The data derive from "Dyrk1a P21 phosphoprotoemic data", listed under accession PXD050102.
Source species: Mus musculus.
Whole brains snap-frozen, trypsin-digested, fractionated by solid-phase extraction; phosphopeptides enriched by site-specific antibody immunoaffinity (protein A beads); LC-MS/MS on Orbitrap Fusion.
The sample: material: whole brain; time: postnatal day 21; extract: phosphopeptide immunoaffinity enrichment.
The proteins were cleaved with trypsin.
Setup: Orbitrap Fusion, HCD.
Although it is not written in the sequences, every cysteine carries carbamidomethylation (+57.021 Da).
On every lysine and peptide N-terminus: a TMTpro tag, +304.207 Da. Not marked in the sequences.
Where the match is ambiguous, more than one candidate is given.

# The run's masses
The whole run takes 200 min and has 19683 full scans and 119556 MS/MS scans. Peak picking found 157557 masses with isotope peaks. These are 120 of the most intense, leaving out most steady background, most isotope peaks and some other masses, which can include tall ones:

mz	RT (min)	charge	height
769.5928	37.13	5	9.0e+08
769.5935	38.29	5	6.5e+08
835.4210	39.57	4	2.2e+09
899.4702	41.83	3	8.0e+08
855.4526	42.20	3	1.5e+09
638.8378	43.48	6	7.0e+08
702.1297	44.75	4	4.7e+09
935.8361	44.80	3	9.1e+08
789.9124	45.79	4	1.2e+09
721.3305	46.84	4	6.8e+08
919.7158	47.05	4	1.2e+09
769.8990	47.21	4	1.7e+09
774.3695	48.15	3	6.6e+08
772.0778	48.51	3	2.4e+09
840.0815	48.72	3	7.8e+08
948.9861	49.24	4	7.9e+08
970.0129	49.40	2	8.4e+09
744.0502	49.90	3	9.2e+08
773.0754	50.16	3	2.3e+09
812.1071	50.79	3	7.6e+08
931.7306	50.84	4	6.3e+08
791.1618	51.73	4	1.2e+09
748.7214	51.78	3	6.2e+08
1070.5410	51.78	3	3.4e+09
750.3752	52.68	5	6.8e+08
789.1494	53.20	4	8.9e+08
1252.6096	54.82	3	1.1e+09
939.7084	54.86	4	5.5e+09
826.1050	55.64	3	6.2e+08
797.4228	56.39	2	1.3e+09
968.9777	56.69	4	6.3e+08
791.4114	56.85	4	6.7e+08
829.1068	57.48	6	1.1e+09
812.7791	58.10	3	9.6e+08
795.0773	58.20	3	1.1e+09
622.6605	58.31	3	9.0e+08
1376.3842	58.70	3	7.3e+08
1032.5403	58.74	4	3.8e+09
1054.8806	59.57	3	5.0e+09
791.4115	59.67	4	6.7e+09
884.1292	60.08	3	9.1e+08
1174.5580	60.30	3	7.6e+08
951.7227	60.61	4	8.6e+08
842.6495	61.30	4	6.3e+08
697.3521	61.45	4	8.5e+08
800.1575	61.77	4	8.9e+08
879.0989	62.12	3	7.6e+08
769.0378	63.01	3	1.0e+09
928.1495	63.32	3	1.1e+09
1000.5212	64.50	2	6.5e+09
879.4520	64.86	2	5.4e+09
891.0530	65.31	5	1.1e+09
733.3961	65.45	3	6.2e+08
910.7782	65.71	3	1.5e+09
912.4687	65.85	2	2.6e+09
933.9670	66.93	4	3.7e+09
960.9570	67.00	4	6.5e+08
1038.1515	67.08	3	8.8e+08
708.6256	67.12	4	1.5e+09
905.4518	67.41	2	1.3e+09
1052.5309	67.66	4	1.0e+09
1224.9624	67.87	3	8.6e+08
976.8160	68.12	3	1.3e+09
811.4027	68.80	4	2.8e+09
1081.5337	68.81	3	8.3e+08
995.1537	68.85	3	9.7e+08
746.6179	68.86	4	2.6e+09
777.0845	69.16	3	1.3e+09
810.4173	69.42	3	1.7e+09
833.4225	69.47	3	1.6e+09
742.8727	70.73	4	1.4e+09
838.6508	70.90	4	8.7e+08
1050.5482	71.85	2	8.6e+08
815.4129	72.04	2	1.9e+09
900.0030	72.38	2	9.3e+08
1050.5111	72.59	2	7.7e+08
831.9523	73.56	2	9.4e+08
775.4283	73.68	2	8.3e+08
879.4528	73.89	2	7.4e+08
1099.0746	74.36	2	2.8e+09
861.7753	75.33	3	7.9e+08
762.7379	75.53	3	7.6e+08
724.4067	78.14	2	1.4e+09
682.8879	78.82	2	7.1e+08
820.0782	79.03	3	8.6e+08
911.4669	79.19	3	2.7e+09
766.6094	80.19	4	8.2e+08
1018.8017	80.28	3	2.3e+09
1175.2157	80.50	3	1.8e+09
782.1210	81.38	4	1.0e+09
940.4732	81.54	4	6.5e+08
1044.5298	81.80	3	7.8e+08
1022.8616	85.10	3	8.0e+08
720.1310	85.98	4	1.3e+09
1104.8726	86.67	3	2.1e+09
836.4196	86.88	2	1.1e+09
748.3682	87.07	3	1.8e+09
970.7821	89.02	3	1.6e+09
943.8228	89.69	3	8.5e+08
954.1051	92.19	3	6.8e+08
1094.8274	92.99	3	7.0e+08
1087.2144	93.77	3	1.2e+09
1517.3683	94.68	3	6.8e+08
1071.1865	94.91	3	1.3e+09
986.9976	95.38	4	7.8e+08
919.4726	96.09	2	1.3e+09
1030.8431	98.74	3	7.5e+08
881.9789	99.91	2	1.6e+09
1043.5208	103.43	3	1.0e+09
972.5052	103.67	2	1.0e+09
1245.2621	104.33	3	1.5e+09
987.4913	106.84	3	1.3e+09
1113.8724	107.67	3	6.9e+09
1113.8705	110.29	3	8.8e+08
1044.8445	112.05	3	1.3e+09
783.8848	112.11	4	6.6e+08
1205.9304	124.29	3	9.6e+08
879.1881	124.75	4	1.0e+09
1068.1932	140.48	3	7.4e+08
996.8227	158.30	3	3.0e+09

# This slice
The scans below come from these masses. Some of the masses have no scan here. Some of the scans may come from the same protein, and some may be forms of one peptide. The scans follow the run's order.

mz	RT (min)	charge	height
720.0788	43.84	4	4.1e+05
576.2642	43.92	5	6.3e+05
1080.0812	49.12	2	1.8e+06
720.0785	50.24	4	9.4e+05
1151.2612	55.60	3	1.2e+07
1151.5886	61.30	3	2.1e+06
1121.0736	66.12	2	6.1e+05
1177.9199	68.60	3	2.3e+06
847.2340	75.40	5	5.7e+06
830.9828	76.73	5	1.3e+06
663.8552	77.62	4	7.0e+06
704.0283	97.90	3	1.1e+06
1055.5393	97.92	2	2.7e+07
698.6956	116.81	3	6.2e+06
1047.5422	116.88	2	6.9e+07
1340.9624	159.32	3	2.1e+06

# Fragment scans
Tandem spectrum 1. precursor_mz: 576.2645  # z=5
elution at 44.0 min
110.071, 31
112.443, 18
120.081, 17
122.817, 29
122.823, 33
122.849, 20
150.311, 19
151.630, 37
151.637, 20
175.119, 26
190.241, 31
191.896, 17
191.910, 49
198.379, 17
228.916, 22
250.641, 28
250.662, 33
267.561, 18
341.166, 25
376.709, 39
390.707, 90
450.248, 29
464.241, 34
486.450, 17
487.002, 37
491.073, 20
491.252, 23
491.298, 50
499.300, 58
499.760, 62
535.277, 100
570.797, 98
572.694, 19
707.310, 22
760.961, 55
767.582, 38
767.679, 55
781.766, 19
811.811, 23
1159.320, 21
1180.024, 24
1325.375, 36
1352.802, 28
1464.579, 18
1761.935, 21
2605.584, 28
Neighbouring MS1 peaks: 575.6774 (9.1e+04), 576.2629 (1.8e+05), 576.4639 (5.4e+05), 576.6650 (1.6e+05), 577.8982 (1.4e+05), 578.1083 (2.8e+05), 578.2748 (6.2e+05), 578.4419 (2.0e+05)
Sequence: HSGGHFAAAVQAMDCETHS[Phospho]PQVR
Reliability: more likely than not
Other candidates: HSGGHFAAAVQAMDCET[Phospho]HSPQVR - less likely
Ions assigned for the first candidate: 110.071: immonium H; 120.081: immonium F; 175.119: y1; 390.707: b5^2; 464.241: b6^2; 499.300: y4; 499.760: b7^2; 535.277: b8^2; 570.797: b9^2

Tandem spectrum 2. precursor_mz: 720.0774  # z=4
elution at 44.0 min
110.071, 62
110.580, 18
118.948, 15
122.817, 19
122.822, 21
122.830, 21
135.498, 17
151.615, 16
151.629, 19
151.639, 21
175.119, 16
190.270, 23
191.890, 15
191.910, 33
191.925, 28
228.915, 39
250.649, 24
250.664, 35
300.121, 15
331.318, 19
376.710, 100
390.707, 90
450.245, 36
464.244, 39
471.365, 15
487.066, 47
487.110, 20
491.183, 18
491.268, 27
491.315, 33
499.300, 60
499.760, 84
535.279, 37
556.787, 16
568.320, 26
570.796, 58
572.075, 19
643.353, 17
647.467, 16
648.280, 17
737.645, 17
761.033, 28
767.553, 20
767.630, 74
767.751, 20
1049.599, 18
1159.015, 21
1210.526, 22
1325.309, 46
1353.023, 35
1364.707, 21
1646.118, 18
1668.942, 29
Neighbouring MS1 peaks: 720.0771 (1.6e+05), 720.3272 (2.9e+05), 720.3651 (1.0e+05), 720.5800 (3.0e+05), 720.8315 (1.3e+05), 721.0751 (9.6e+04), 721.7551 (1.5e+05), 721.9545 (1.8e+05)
Sequence: HSGGHFAAAVQAMDCETHS[Phospho]PQVR
Reliability: highly likely
Ions assigned: 110.071: immonium H; 175.119: y1; 390.707: b5^2; 464.244: b6^2; 499.300: y4; 499.760: b7^2; 535.279: b8^2; 568.320: b3-H2O; 570.796: b9^2; 643.353: b4; 648.280: y5-H2O; 1210.526: y10-H3PO4

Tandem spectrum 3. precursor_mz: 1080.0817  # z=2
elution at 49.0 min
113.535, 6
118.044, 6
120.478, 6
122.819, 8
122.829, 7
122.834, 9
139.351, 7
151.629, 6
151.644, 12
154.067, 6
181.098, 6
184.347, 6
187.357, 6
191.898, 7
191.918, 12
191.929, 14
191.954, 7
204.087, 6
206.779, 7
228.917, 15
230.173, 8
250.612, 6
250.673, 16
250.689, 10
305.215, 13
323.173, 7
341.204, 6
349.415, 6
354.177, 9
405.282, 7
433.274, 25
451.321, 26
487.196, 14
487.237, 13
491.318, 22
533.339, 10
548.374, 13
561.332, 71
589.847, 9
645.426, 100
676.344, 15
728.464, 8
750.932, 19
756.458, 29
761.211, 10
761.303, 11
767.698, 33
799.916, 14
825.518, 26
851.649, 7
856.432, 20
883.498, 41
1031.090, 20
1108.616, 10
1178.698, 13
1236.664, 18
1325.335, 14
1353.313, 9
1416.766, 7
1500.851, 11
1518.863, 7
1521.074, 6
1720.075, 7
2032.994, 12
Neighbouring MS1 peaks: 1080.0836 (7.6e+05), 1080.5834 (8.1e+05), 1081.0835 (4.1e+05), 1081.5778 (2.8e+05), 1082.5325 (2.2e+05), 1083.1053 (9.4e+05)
Sequence: QQPPQPQQPT[Phospho]PPK
Reliability: almost certain
Ions assigned: 305.215: tag ion; 323.173: int. QPP; 354.177: int. QPQ; 405.282: a1; 433.274: b1; 451.321: y1; 533.339: a2; 548.374: y2; 561.332: b2; 589.847: y8-H3PO4^2; 645.426: y3; 676.344: int. PPQPQQ; 728.464: y4-H3PO4; 750.932: y11-H3PO4^2; 799.916: y11^2; 825.518: y5-H3PO4; 883.498: b5; 1031.090: precursor-H3PO4^2; 1108.616: b7; 1236.664: b8; 1416.766: b10-H3PO4; 1500.851: y11-H3PO4

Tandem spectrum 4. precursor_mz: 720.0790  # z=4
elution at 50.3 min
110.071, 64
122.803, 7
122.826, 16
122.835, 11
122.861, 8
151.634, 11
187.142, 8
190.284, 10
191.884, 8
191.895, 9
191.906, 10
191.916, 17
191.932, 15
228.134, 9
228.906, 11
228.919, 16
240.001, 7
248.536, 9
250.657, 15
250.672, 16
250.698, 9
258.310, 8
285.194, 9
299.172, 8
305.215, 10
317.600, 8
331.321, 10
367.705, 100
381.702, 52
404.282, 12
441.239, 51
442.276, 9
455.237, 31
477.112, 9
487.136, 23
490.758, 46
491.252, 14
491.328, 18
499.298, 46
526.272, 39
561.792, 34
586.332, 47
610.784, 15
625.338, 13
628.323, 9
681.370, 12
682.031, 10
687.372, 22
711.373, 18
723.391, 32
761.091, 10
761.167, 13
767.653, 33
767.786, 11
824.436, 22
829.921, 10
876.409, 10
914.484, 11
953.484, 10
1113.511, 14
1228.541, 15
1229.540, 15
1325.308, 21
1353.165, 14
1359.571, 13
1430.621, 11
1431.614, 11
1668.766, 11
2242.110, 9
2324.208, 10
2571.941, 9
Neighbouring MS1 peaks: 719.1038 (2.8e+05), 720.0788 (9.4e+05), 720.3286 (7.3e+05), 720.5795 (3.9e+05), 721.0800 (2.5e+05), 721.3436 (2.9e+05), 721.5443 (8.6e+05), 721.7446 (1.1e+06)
Sequence: HS[Phospho]GGHFAAAVQAMDCETHSPQVR
Reliability: almost certain
Ions assigned: 110.071: immonium H; 228.134: int. VQ; 299.172: int. AVQ; 305.215: tag ion; 381.702: b5-H3PO4^2; 442.276: b1; 455.237: b6-H3PO4^2; 490.758: b7-H3PO4^2; 499.298: y4; 526.272: b8-H3PO4^2; 561.792: b9-H3PO4^2; 586.332: y5; 610.784: b9^2; 625.338: b4-H3PO4; 723.391: y6; 824.436: y7; 953.484: y8; 1113.511: y9; 1228.541: y10; 1229.540: b20-H2O^2; 1359.571: y11; 1430.621: y12; 1431.614: y12 13C

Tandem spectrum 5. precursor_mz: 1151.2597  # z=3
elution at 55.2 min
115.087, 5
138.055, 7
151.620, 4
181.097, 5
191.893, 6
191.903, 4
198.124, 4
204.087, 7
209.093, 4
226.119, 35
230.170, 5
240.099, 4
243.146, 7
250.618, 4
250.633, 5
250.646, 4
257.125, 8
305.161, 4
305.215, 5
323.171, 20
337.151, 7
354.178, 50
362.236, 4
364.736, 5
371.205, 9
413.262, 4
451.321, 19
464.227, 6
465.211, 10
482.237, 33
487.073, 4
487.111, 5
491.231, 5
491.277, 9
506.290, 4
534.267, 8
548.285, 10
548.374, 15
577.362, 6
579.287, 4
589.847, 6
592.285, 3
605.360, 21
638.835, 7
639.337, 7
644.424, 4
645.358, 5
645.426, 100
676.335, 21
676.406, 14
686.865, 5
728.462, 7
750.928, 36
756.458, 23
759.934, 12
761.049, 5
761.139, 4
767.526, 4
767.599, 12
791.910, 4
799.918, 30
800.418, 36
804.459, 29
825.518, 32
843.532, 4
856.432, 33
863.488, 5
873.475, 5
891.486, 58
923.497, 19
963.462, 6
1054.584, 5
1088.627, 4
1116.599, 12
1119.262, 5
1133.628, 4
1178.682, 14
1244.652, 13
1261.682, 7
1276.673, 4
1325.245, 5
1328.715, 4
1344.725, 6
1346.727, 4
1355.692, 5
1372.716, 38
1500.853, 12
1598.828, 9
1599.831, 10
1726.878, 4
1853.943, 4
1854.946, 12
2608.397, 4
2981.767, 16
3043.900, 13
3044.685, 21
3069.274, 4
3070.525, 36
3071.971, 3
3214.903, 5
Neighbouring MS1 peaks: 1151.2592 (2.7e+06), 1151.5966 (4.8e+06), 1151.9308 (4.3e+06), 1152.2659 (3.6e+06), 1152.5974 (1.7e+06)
Compared with scan 3, this peptide measures about 1292.61 Da heavier. The peaks in common include scan 3's y1, y2, y3 and y11^2. Moved by the same mass: scan 3's b2 to 1853.943 (b15 here).
Sequence: GSGVAQSPQQQPQQQPPQPQQPT[Phospho]PPK
Reliability: almost certain
Ions assigned: 198.124: int. PQ-CO; 226.119: int. PQ; 257.125: int. QQ; 305.215: tag ion; 323.171: int. QPP; 354.178: int. PQQ; 362.236: b1; 364.736: y4-H3PO4^2; 413.262: y5-H3PO4^2; 451.321: y1; 482.237: int. PQQQ; 506.290: b3; 548.285: int. PPQPQ; 548.374: y2; 577.362: a4; 579.287: int. PQQQP; 589.847: y8-H3PO4^2; 605.360: b4; 638.835: y8^2; 639.337: y8^2 13C; 645.426: y3; 728.462: y4-H3PO4; 750.928: y11-H3PO4^2; 799.918: y11^2; 800.418: y11^2 13C; 804.459: b6; 825.518: y5-H3PO4; 863.488: a7; 873.475: b7-H2O; 891.486: b7; 923.497: y5; 1116.599: b9; 1178.682: y8-H3PO4; 1244.652: b10; 1276.673: y8; 1344.725: a11; 1355.692: b11-NH3; 1372.716: b11; 1500.853: y11-H3PO4; 1598.828: y11; 1599.831: y11 13C; 1726.878: y12; 1853.943: b15; 1854.946: y13

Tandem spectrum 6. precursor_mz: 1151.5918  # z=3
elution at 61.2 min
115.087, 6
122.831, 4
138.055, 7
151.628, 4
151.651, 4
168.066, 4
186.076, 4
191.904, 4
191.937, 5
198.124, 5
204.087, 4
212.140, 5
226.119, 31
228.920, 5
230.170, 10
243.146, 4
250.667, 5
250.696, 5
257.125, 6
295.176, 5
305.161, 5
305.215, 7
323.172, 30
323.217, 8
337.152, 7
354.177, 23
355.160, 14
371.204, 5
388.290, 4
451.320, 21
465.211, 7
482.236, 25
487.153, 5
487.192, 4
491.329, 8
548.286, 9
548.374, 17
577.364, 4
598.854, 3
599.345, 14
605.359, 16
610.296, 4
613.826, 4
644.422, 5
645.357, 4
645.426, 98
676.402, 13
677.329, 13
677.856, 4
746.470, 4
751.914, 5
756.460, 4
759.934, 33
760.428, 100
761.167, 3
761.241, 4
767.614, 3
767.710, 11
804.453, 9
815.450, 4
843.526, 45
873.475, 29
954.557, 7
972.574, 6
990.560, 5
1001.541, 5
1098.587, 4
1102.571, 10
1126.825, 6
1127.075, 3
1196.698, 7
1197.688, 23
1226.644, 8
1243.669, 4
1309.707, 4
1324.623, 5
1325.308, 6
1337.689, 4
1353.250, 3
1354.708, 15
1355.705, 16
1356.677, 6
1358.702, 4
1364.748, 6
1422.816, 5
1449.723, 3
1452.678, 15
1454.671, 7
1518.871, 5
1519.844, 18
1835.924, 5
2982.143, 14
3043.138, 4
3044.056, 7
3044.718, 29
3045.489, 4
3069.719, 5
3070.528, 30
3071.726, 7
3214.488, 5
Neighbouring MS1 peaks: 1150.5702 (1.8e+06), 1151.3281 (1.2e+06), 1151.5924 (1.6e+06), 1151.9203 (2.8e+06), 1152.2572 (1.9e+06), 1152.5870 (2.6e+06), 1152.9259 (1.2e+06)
Relative to scan 5, the neutral mass is about 1.00 Da heavier. Recurring here: scan 5's b4, b6, y1, y2 and y3.
Sequence: GSGVAQS[Phospho]PQQQPQQQPPQPQQ[Deamidated]PTPPK
Reliability: highly likely
Ions assigned: 198.124: int. PQ-CO; 226.119: int. PQ; 257.125: int. QQ; 305.215: tag ion; 323.172: int. QPP; 323.217: y3^2; 354.177: int. PQQ; 355.160: int. PQQ[Deamidated]; 451.320: y1; 482.236: int. PQQQ; 548.286: int. PPQPQ; 548.374: y2; 577.364: a4; 599.345: y8^2; 605.359: b4; 645.426: y3; 676.402: b5; 677.329: int. PPQPQQ[Deamidated]; 746.470: y4; 751.914: y11-NH3^2; 760.428: y11^2; 804.453: b6; 815.450: y12-H2O^2; 843.526: y5; 873.475: b7-H3PO4; 954.557: y6-H2O; 972.574: y6; 1098.587: b9-H3PO4; 1197.688: y8; 1226.644: b10-H3PO4; 1324.623: b10; 1354.708: b11-H3PO4; 1355.705: b11-H3PO4 13C; 1452.678: b11; 1519.844: y11; 1835.924: b15-H3PO4

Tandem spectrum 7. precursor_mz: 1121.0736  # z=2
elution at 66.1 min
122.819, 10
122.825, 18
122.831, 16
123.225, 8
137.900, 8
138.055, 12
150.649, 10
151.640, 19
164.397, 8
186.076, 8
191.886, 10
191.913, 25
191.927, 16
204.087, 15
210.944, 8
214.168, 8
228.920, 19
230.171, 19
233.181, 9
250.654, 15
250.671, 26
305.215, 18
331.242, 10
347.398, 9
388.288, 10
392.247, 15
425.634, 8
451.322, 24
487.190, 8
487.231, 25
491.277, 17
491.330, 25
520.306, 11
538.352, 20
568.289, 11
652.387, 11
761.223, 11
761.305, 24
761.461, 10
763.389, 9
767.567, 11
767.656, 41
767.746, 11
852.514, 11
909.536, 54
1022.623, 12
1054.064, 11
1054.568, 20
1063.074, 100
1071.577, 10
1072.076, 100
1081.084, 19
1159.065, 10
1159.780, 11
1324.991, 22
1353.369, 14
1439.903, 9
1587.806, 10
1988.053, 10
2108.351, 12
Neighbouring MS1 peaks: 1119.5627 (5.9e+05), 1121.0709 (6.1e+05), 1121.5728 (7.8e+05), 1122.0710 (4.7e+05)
Sequence: SQSS[Phospho]SQTEIGSLNSK
Reliability: less likely
Other candidates: SQS[Phospho]SSQTEIGSLNSK - less likely; SQSSS[Phospho]QTEIGSLNSK - less likely
Ions assigned for the first candidate: 305.215: tag ion; 392.247: b1; 451.322: y1; 520.306: b2; 538.352: y2; 763.389: b5-H3PO4; 852.514: y5; 909.536: y6; 1022.623: y7; 1072.076: precursor-H3PO4^2

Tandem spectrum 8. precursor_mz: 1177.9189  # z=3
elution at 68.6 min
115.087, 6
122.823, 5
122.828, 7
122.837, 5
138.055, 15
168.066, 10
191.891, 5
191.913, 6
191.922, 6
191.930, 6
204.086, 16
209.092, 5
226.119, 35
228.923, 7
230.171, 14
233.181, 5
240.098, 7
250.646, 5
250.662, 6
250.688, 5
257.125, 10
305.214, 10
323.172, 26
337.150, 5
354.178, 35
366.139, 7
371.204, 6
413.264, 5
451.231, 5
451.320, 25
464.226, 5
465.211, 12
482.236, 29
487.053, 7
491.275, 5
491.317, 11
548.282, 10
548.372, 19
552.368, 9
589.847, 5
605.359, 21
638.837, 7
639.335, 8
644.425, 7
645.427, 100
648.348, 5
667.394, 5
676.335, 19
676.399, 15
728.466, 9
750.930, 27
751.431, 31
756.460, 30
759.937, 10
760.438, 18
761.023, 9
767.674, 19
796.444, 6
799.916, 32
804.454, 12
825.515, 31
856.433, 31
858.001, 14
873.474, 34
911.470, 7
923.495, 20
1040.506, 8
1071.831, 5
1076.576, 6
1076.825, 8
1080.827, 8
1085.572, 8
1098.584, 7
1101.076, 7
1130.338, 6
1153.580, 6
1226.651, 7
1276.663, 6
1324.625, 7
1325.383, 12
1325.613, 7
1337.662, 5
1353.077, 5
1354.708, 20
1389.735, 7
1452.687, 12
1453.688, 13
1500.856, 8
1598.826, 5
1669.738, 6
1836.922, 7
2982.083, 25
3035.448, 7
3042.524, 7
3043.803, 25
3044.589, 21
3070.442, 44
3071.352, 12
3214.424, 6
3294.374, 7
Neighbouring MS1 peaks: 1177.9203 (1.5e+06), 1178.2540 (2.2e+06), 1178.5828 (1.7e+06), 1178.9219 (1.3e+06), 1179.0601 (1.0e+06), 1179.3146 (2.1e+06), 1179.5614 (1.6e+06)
Compared with scan 5, the neutral mass is about 79.98 Da heavier. Shared peaks include that scan's y1, y2, y3, y5, y8, y8^2, y11 and y11^2. Shifted by that mass: that scan's b10 to 1324.625, b11 to 1452.687.
Sequence: GSGVAQS[Phospho]PQQQPQQQPPQPQQPT[Phospho]PPK
Reliability: almost certain
Ions assigned: 305.214: tag ion; 323.172: int. QPP; 354.178: int. PQQ; 413.264: y5-H3PO4^2; 451.231: int. QQPP; 451.320: y1; 482.236: int. PQQQ; 548.282: int. PPQPQ; 548.372: y2; 589.847: y8-H3PO4^2; 605.359: b4; 638.837: y8^2; 639.335: y8^2 13C; 645.427: y3; 676.399: b5; 728.466: y4-H3PO4; 750.930: y11-H3PO4^2; 751.431: y11-H3PO4^2 13C; 799.916: y11^2; 804.454: b6; 825.515: y5-H3PO4; 873.474: b7-H3PO4; 923.495: y5; 1098.584: b9-H3PO4; 1226.651: b10-H3PO4; 1276.663: y8; 1324.625: b10; 1354.708: b11-H3PO4; 1452.687: b11; 1453.688: b11 13C; 1500.856: y11-H3PO4; 1598.826: y11; 1836.922: y13-H2O

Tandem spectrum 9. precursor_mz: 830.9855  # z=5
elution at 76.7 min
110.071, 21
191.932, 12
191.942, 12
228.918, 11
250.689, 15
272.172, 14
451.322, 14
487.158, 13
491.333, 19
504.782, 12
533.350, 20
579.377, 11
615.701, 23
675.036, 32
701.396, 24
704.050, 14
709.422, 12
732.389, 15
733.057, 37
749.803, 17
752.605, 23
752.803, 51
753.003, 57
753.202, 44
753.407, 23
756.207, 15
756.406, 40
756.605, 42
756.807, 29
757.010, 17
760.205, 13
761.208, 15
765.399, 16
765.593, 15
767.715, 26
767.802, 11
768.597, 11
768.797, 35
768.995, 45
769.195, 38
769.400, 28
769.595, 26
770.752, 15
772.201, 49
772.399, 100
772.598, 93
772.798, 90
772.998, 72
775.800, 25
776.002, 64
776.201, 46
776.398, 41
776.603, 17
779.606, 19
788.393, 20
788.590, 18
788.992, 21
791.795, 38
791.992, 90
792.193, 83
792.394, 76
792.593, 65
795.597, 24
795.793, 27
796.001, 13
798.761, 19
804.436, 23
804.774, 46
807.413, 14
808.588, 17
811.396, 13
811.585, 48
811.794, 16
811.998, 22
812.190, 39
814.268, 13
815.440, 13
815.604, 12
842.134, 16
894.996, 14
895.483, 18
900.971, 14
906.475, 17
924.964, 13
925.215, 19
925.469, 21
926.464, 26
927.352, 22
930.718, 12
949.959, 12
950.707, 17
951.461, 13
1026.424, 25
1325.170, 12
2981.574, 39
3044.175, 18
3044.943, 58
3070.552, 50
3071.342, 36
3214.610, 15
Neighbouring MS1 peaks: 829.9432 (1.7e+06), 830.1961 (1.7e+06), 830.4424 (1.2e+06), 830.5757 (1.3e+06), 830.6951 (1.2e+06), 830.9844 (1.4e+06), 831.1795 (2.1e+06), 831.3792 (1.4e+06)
Sequence: no reliable match

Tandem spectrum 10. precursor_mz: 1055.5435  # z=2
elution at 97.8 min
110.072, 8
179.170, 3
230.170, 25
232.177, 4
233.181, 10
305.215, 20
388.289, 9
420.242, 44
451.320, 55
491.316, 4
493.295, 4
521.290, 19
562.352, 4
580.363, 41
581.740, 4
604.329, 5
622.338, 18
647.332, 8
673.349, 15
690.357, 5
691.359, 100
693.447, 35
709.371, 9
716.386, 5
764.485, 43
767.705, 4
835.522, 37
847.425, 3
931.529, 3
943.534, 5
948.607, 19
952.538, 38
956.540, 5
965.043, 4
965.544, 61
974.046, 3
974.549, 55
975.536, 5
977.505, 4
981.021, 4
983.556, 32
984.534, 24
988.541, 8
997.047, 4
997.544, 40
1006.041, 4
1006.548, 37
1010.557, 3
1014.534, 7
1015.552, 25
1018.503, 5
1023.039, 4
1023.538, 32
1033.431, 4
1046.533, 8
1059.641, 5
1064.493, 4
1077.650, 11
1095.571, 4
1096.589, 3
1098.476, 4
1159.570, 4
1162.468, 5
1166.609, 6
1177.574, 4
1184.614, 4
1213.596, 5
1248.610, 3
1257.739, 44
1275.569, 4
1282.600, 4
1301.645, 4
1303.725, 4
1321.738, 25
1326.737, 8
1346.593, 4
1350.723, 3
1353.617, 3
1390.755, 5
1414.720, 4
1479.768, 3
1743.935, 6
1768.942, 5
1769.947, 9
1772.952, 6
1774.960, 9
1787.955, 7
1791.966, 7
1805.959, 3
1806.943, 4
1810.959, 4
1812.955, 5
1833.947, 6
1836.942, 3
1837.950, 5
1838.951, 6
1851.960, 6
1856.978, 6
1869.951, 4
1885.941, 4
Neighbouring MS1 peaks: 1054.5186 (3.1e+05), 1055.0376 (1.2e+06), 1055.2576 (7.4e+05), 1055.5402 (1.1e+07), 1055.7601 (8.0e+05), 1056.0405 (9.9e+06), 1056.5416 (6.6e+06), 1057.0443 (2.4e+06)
Sequence: DTTS[Phospho]PM[Oxidation]ELAALEK
Reliability: almost certain
Ions assigned: 305.215: tag ion; 420.242: b1; 451.320: y1; 493.295: a2; 521.290: b2; 562.352: y2-H2O; 580.363: y2; 604.329: b3-H2O; 622.338: b3; 691.359: b4-H3PO4; 693.447: y3; 764.485: y4; 835.522: y5; 948.607: y6; 1006.548: precursor-H3PO4^2; 1023.538: precursor-CH4SO^2; 1033.431: b6; 1046.533: precursor-H2O^2; 1059.641: y7-H2O; 1064.493: b7-H3PO4; 1077.650: y7; 1098.476: b7-CH4SO; 1162.468: b7; 1177.574: b8-H3PO4; 1248.610: b9-H3PO4; 1257.739: y9-CH4SO; 1303.725: y9-H2O; 1321.738: y9; 1346.593: b9; 1390.755: y10-H3PO4

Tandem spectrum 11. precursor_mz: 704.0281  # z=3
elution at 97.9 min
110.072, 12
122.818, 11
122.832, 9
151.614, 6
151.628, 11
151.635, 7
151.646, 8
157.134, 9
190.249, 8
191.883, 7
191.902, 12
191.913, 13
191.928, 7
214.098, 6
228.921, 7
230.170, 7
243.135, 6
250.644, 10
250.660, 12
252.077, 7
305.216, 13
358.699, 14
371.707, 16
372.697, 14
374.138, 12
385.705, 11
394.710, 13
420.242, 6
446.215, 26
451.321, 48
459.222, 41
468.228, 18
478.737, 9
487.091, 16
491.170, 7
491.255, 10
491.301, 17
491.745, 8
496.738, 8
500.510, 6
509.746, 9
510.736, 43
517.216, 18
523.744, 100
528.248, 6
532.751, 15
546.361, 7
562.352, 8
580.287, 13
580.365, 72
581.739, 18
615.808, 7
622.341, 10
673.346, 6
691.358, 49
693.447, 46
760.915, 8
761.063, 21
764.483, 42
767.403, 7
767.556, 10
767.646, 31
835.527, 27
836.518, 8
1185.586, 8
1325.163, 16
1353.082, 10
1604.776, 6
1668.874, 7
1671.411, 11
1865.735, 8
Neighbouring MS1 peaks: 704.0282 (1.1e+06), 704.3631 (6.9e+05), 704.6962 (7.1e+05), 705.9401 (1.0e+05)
Same neutral mass as scan 10, in a different charge state and at about the same time. The peaks in common include that scan's b1, b3, y1, y2, y3, y4 and y5.
Sequence: DTTS[Phospho]PM[Oxidation]ELAALEK
Reliability: highly likely
Ions assigned: 305.216: tag ion; 374.138: int. PM[Oxidation]E; 420.242: b1; 451.321: y1; 562.352: y2-H2O; 580.365: y2; 622.341: b3; 691.358: b4-H3PO4; 693.447: y3; 764.483: y4; 835.527: y5

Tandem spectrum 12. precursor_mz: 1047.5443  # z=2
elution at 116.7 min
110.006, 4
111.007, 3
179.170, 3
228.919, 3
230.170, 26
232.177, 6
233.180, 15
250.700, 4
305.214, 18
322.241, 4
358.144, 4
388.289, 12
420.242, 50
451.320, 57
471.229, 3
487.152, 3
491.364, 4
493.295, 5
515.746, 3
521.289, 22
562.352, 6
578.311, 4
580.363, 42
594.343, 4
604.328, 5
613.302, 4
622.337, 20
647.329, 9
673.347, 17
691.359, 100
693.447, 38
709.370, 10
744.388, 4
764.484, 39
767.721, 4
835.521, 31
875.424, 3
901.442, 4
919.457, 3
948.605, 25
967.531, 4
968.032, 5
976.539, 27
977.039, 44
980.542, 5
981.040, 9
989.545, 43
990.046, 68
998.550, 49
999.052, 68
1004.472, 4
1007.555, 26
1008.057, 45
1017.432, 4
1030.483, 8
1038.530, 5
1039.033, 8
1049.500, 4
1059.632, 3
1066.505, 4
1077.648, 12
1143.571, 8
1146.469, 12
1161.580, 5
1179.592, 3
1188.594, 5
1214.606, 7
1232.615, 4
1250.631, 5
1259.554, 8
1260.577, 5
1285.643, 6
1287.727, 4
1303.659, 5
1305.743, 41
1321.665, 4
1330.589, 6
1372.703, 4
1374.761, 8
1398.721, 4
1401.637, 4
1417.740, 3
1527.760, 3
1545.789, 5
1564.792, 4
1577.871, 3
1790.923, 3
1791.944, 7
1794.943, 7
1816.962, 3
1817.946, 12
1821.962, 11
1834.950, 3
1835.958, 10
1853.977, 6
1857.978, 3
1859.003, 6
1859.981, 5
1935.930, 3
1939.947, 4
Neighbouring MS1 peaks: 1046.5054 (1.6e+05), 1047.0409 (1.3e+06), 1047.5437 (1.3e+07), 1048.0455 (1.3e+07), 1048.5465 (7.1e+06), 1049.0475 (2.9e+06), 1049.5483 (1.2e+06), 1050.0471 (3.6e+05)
Compared with scan 11, this peptide measures about 15.99 Da lighter. Shared peaks include that scan's b1, b3, y1, y2, y3, y4 and y5.
Sequence: DTTS[Phospho]PMELAALEK
Reliability: almost certain
Ions assigned: 305.214: tag ion; 358.144: int. PME; 420.242: b1; 451.320: y1; 471.229: int. PMEL; 493.295: a2; 521.289: b2; 562.352: y2-H2O; 580.363: y2; 594.343: a3; 604.328: b3-H2O; 613.302: int. PMELAA; 622.337: b3; 691.359: b4-H3PO4; 693.447: y3; 764.484: y4; 835.521: y5; 919.457: b6-H3PO4; 948.605: y6; 998.550: precursor-H3PO4^2; 999.052: precursor-H3PO4^2 13C; 1017.432: b6; 1038.530: precursor-H2O^2; 1039.033: precursor-NH3^2; 1059.632: y7-H2O; 1077.648: y7; 1146.469: b7; 1161.580: b8-H3PO4; 1232.615: b9-H3PO4; 1259.554: b8; 1287.727: y9-H2O; 1303.659: b10-H3PO4; 1305.743: y9; 1330.589: b9; 1374.761: y10-H3PO4; 1401.637: b10; 1545.789: b12-H3PO4

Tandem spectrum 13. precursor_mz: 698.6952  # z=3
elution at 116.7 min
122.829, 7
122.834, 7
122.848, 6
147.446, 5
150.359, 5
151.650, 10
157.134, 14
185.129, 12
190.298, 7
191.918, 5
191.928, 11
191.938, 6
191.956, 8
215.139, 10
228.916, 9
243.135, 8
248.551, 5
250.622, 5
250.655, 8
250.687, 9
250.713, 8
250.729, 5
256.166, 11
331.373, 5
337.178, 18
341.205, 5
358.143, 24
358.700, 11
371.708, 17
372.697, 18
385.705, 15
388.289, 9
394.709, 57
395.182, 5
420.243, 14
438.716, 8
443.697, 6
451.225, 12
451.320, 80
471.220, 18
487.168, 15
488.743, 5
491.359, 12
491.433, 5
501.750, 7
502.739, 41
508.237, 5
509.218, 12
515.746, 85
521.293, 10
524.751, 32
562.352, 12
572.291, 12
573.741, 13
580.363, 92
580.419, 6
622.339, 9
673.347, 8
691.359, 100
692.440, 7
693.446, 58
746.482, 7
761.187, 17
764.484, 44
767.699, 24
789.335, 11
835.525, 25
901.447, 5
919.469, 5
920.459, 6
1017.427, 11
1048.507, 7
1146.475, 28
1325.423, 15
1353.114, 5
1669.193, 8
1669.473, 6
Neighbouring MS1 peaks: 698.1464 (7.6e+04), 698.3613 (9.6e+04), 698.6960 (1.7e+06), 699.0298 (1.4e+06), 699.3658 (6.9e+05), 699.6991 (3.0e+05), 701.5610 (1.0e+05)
The same neutral mass as scan 12, at another charge and at about the same time. Recurring here: that scan's b3, b6, b7, y1, y2, y3, y4 and y5.
Sequence: DTTS[Phospho]PMELAALEK
Reliability: almost certain
Ions assigned: 157.134: int. LA-CO; 185.129: int. LA; 215.139: int. EL-CO; 243.135: int. EL; 256.166: int. LAA; 358.143: int. PME; 420.243: b1; 451.320: y1; 521.293: b2; 562.352: y2-H2O; 580.363: y2; 622.339: b3; 691.359: b4-H3PO4; 693.446: y3; 746.482: y4-H2O; 764.484: y4; 789.335: b4; 835.525: y5; 1017.427: b6; 1048.507: b7-H3PO4; 1146.475: b7

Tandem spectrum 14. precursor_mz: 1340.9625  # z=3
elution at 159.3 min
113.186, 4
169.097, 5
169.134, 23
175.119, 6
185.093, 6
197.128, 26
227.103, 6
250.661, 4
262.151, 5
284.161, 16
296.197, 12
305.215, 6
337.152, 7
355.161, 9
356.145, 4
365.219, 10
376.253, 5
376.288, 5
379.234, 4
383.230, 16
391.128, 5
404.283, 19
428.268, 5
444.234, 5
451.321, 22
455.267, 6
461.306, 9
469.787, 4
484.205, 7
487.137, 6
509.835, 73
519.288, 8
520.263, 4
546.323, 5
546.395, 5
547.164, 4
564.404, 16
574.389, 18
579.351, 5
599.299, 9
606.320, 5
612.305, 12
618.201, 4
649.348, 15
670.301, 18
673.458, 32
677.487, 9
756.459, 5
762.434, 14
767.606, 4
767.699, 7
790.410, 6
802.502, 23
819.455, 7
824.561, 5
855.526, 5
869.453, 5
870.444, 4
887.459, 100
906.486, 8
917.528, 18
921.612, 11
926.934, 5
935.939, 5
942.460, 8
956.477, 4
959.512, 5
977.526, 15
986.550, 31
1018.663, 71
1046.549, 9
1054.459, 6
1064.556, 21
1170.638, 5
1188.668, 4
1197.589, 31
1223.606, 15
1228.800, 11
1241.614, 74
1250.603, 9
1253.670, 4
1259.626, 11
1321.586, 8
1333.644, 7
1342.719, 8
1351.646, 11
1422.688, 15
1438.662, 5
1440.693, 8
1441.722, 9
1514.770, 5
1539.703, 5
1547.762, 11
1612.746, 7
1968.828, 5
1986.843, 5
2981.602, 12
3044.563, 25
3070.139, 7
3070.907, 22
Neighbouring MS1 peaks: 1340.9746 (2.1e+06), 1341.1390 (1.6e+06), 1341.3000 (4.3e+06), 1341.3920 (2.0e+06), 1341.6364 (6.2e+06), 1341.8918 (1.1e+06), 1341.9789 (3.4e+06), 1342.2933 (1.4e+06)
Sequence: VGLVEDS[Phospho]PSTAGDGDDSPVVSLTVPSTS[Phospho]PPSSSGLSR
Reliability: highly likely
Ions assigned: 169.134: int. PV-CO; 175.119: y1; 185.093: int. PS; 197.128: int. PV; 262.151: y2; 284.161: int. SPV; 296.197: int. PVV; 305.215: tag ion; 376.288: a1; 383.230: int. SPVV; 404.283: b1; 444.234: y9^2; 461.306: b2; 519.288: y5; 546.395: a3; 574.389: b3; 606.320: y6; 670.301: y13^2; 673.458: b4; 790.410: y8; 802.502: b5; 869.453: y9-H2O; 887.459: y9; 917.528: b6; 956.477: y10-H3PO4; 986.550: b7-H3PO4; 1054.459: y10; 1170.638: b9-H3PO4; 1241.614: y13-H3PO4; 1250.603: b9-H2O; 1321.586: y13-H2O; 1342.719: b11-H3PO4; 1351.646: b10-H2O; 1422.688: b11-H2O; 1438.662: y14; 1440.693: b11; 1441.722: y15-H3PO4; 1514.770: b13-H3PO4; 1539.703: y15; 1612.746: b13; 1968.828: b17-H2O; 1986.843: b17

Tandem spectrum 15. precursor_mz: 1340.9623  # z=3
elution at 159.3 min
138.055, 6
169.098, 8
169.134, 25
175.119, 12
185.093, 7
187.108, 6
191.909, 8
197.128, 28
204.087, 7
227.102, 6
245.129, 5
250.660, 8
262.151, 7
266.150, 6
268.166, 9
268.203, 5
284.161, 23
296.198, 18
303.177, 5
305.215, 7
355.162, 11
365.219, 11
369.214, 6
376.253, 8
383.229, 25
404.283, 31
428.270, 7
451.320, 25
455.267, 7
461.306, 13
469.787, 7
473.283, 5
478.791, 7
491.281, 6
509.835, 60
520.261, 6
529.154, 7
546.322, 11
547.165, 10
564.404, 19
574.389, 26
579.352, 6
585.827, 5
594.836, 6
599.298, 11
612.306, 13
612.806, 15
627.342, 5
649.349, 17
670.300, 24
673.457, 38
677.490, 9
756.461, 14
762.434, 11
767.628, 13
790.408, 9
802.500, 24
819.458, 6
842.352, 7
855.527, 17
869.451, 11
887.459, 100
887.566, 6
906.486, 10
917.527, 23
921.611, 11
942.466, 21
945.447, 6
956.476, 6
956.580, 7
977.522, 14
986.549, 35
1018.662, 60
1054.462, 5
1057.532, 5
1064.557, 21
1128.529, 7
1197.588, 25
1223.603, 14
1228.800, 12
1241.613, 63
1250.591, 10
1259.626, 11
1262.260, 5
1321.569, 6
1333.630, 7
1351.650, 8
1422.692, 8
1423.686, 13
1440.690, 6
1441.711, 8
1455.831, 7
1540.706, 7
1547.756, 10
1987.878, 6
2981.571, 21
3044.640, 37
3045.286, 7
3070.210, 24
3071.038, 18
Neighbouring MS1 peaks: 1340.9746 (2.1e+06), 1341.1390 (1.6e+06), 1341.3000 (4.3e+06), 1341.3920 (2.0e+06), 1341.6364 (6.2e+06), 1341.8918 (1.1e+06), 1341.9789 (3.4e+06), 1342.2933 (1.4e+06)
The same precursor as scan 14 and at about the same time. Shared peaks include scan 14's b6, b11, y1, y2, y8, y9, y10 and y13^2.
Sequence: VGLVEDS[Phospho]PSTAGDGDDSPVVSLTVPSTS[Phospho]PPSSSGLSR
Reliability: highly likely
Ions assigned: 175.119: y1; 262.151: y2; 266.150: int. SPV-H2O; 284.161: int. SPV; 296.198: int. PVV; 305.215: tag ion; 383.229: int. SPVV; 404.283: b1; 461.306: b2; 574.389: b3; 670.300: y13^2; 673.457: b4; 790.408: y8; 802.500: b5; 869.451: y9-H2O; 887.459: y9; 917.527: b6; 956.476: y10-H3PO4; 986.549: b7-H3PO4; 1054.462: y10; 1057.532: y11-H3PO4; 1241.613: y13-H3PO4; 1250.591: b9-H2O; 1321.569: y13-H2O; 1351.650: b10-H2O; 1422.692: b11-H2O; 1423.686: b11-H2O 13C; 1440.690: b11

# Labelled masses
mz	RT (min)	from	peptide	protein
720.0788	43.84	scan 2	HSGGHFAAAVQAMDCETHS[Phospho]PQVR	Dyrk1a
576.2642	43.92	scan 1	HSGGHFAAAVQAMDCETHS[Phospho]PQVR (site uncertain)	Dyrk1a
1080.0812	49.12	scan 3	QQPPQPQQPT[Phospho]PPK	Pacs1
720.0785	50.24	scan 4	HS[Phospho]GGHFAAAVQAMDCETHSPQVR	Dyrk1a
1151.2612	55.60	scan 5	GSGVAQSPQQQPQQQPPQPQQPT[Phospho]PPK	Pacs1
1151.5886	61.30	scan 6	GSGVAQS[Phospho]PQQQPQQQPPQPQQ[Deamidated]PTPPK	Pacs1
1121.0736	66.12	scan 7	SQSS[Phospho]SQTEIGSLNSK (site uncertain)	Pacs1
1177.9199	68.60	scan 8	GSGVAQS[Phospho]PQQQPQQQPPQPQQPT[Phospho]PPK	Pacs1
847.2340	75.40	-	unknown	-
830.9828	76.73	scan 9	unknown	-
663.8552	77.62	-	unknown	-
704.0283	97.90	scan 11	DTTS[Phospho]PM[Oxidation]ELAALEK	Pacs1
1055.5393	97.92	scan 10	DTTS[Phospho]PM[Oxidation]ELAALEK	Pacs1
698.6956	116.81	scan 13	DTTS[Phospho]PMELAALEK	Pacs1
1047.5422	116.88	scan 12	DTTS[Phospho]PMELAALEK	Pacs1
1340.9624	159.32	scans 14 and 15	VGLVEDS[Phospho]PSTAGDGDDSPVVSLTVPSTS[Phospho]PPSSSGLSR	Pacs1

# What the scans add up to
- Scans 3, 5, 6, 7, 8, 10, 11, 12, 13, 14 and 15: 5 peptides of Phosphofurin acidic cluster sorting protein 1 (Pacs1, Q8K212). These scans cover residues 22-47, 405-419, 425-437 and 752-788 of its 961 residues.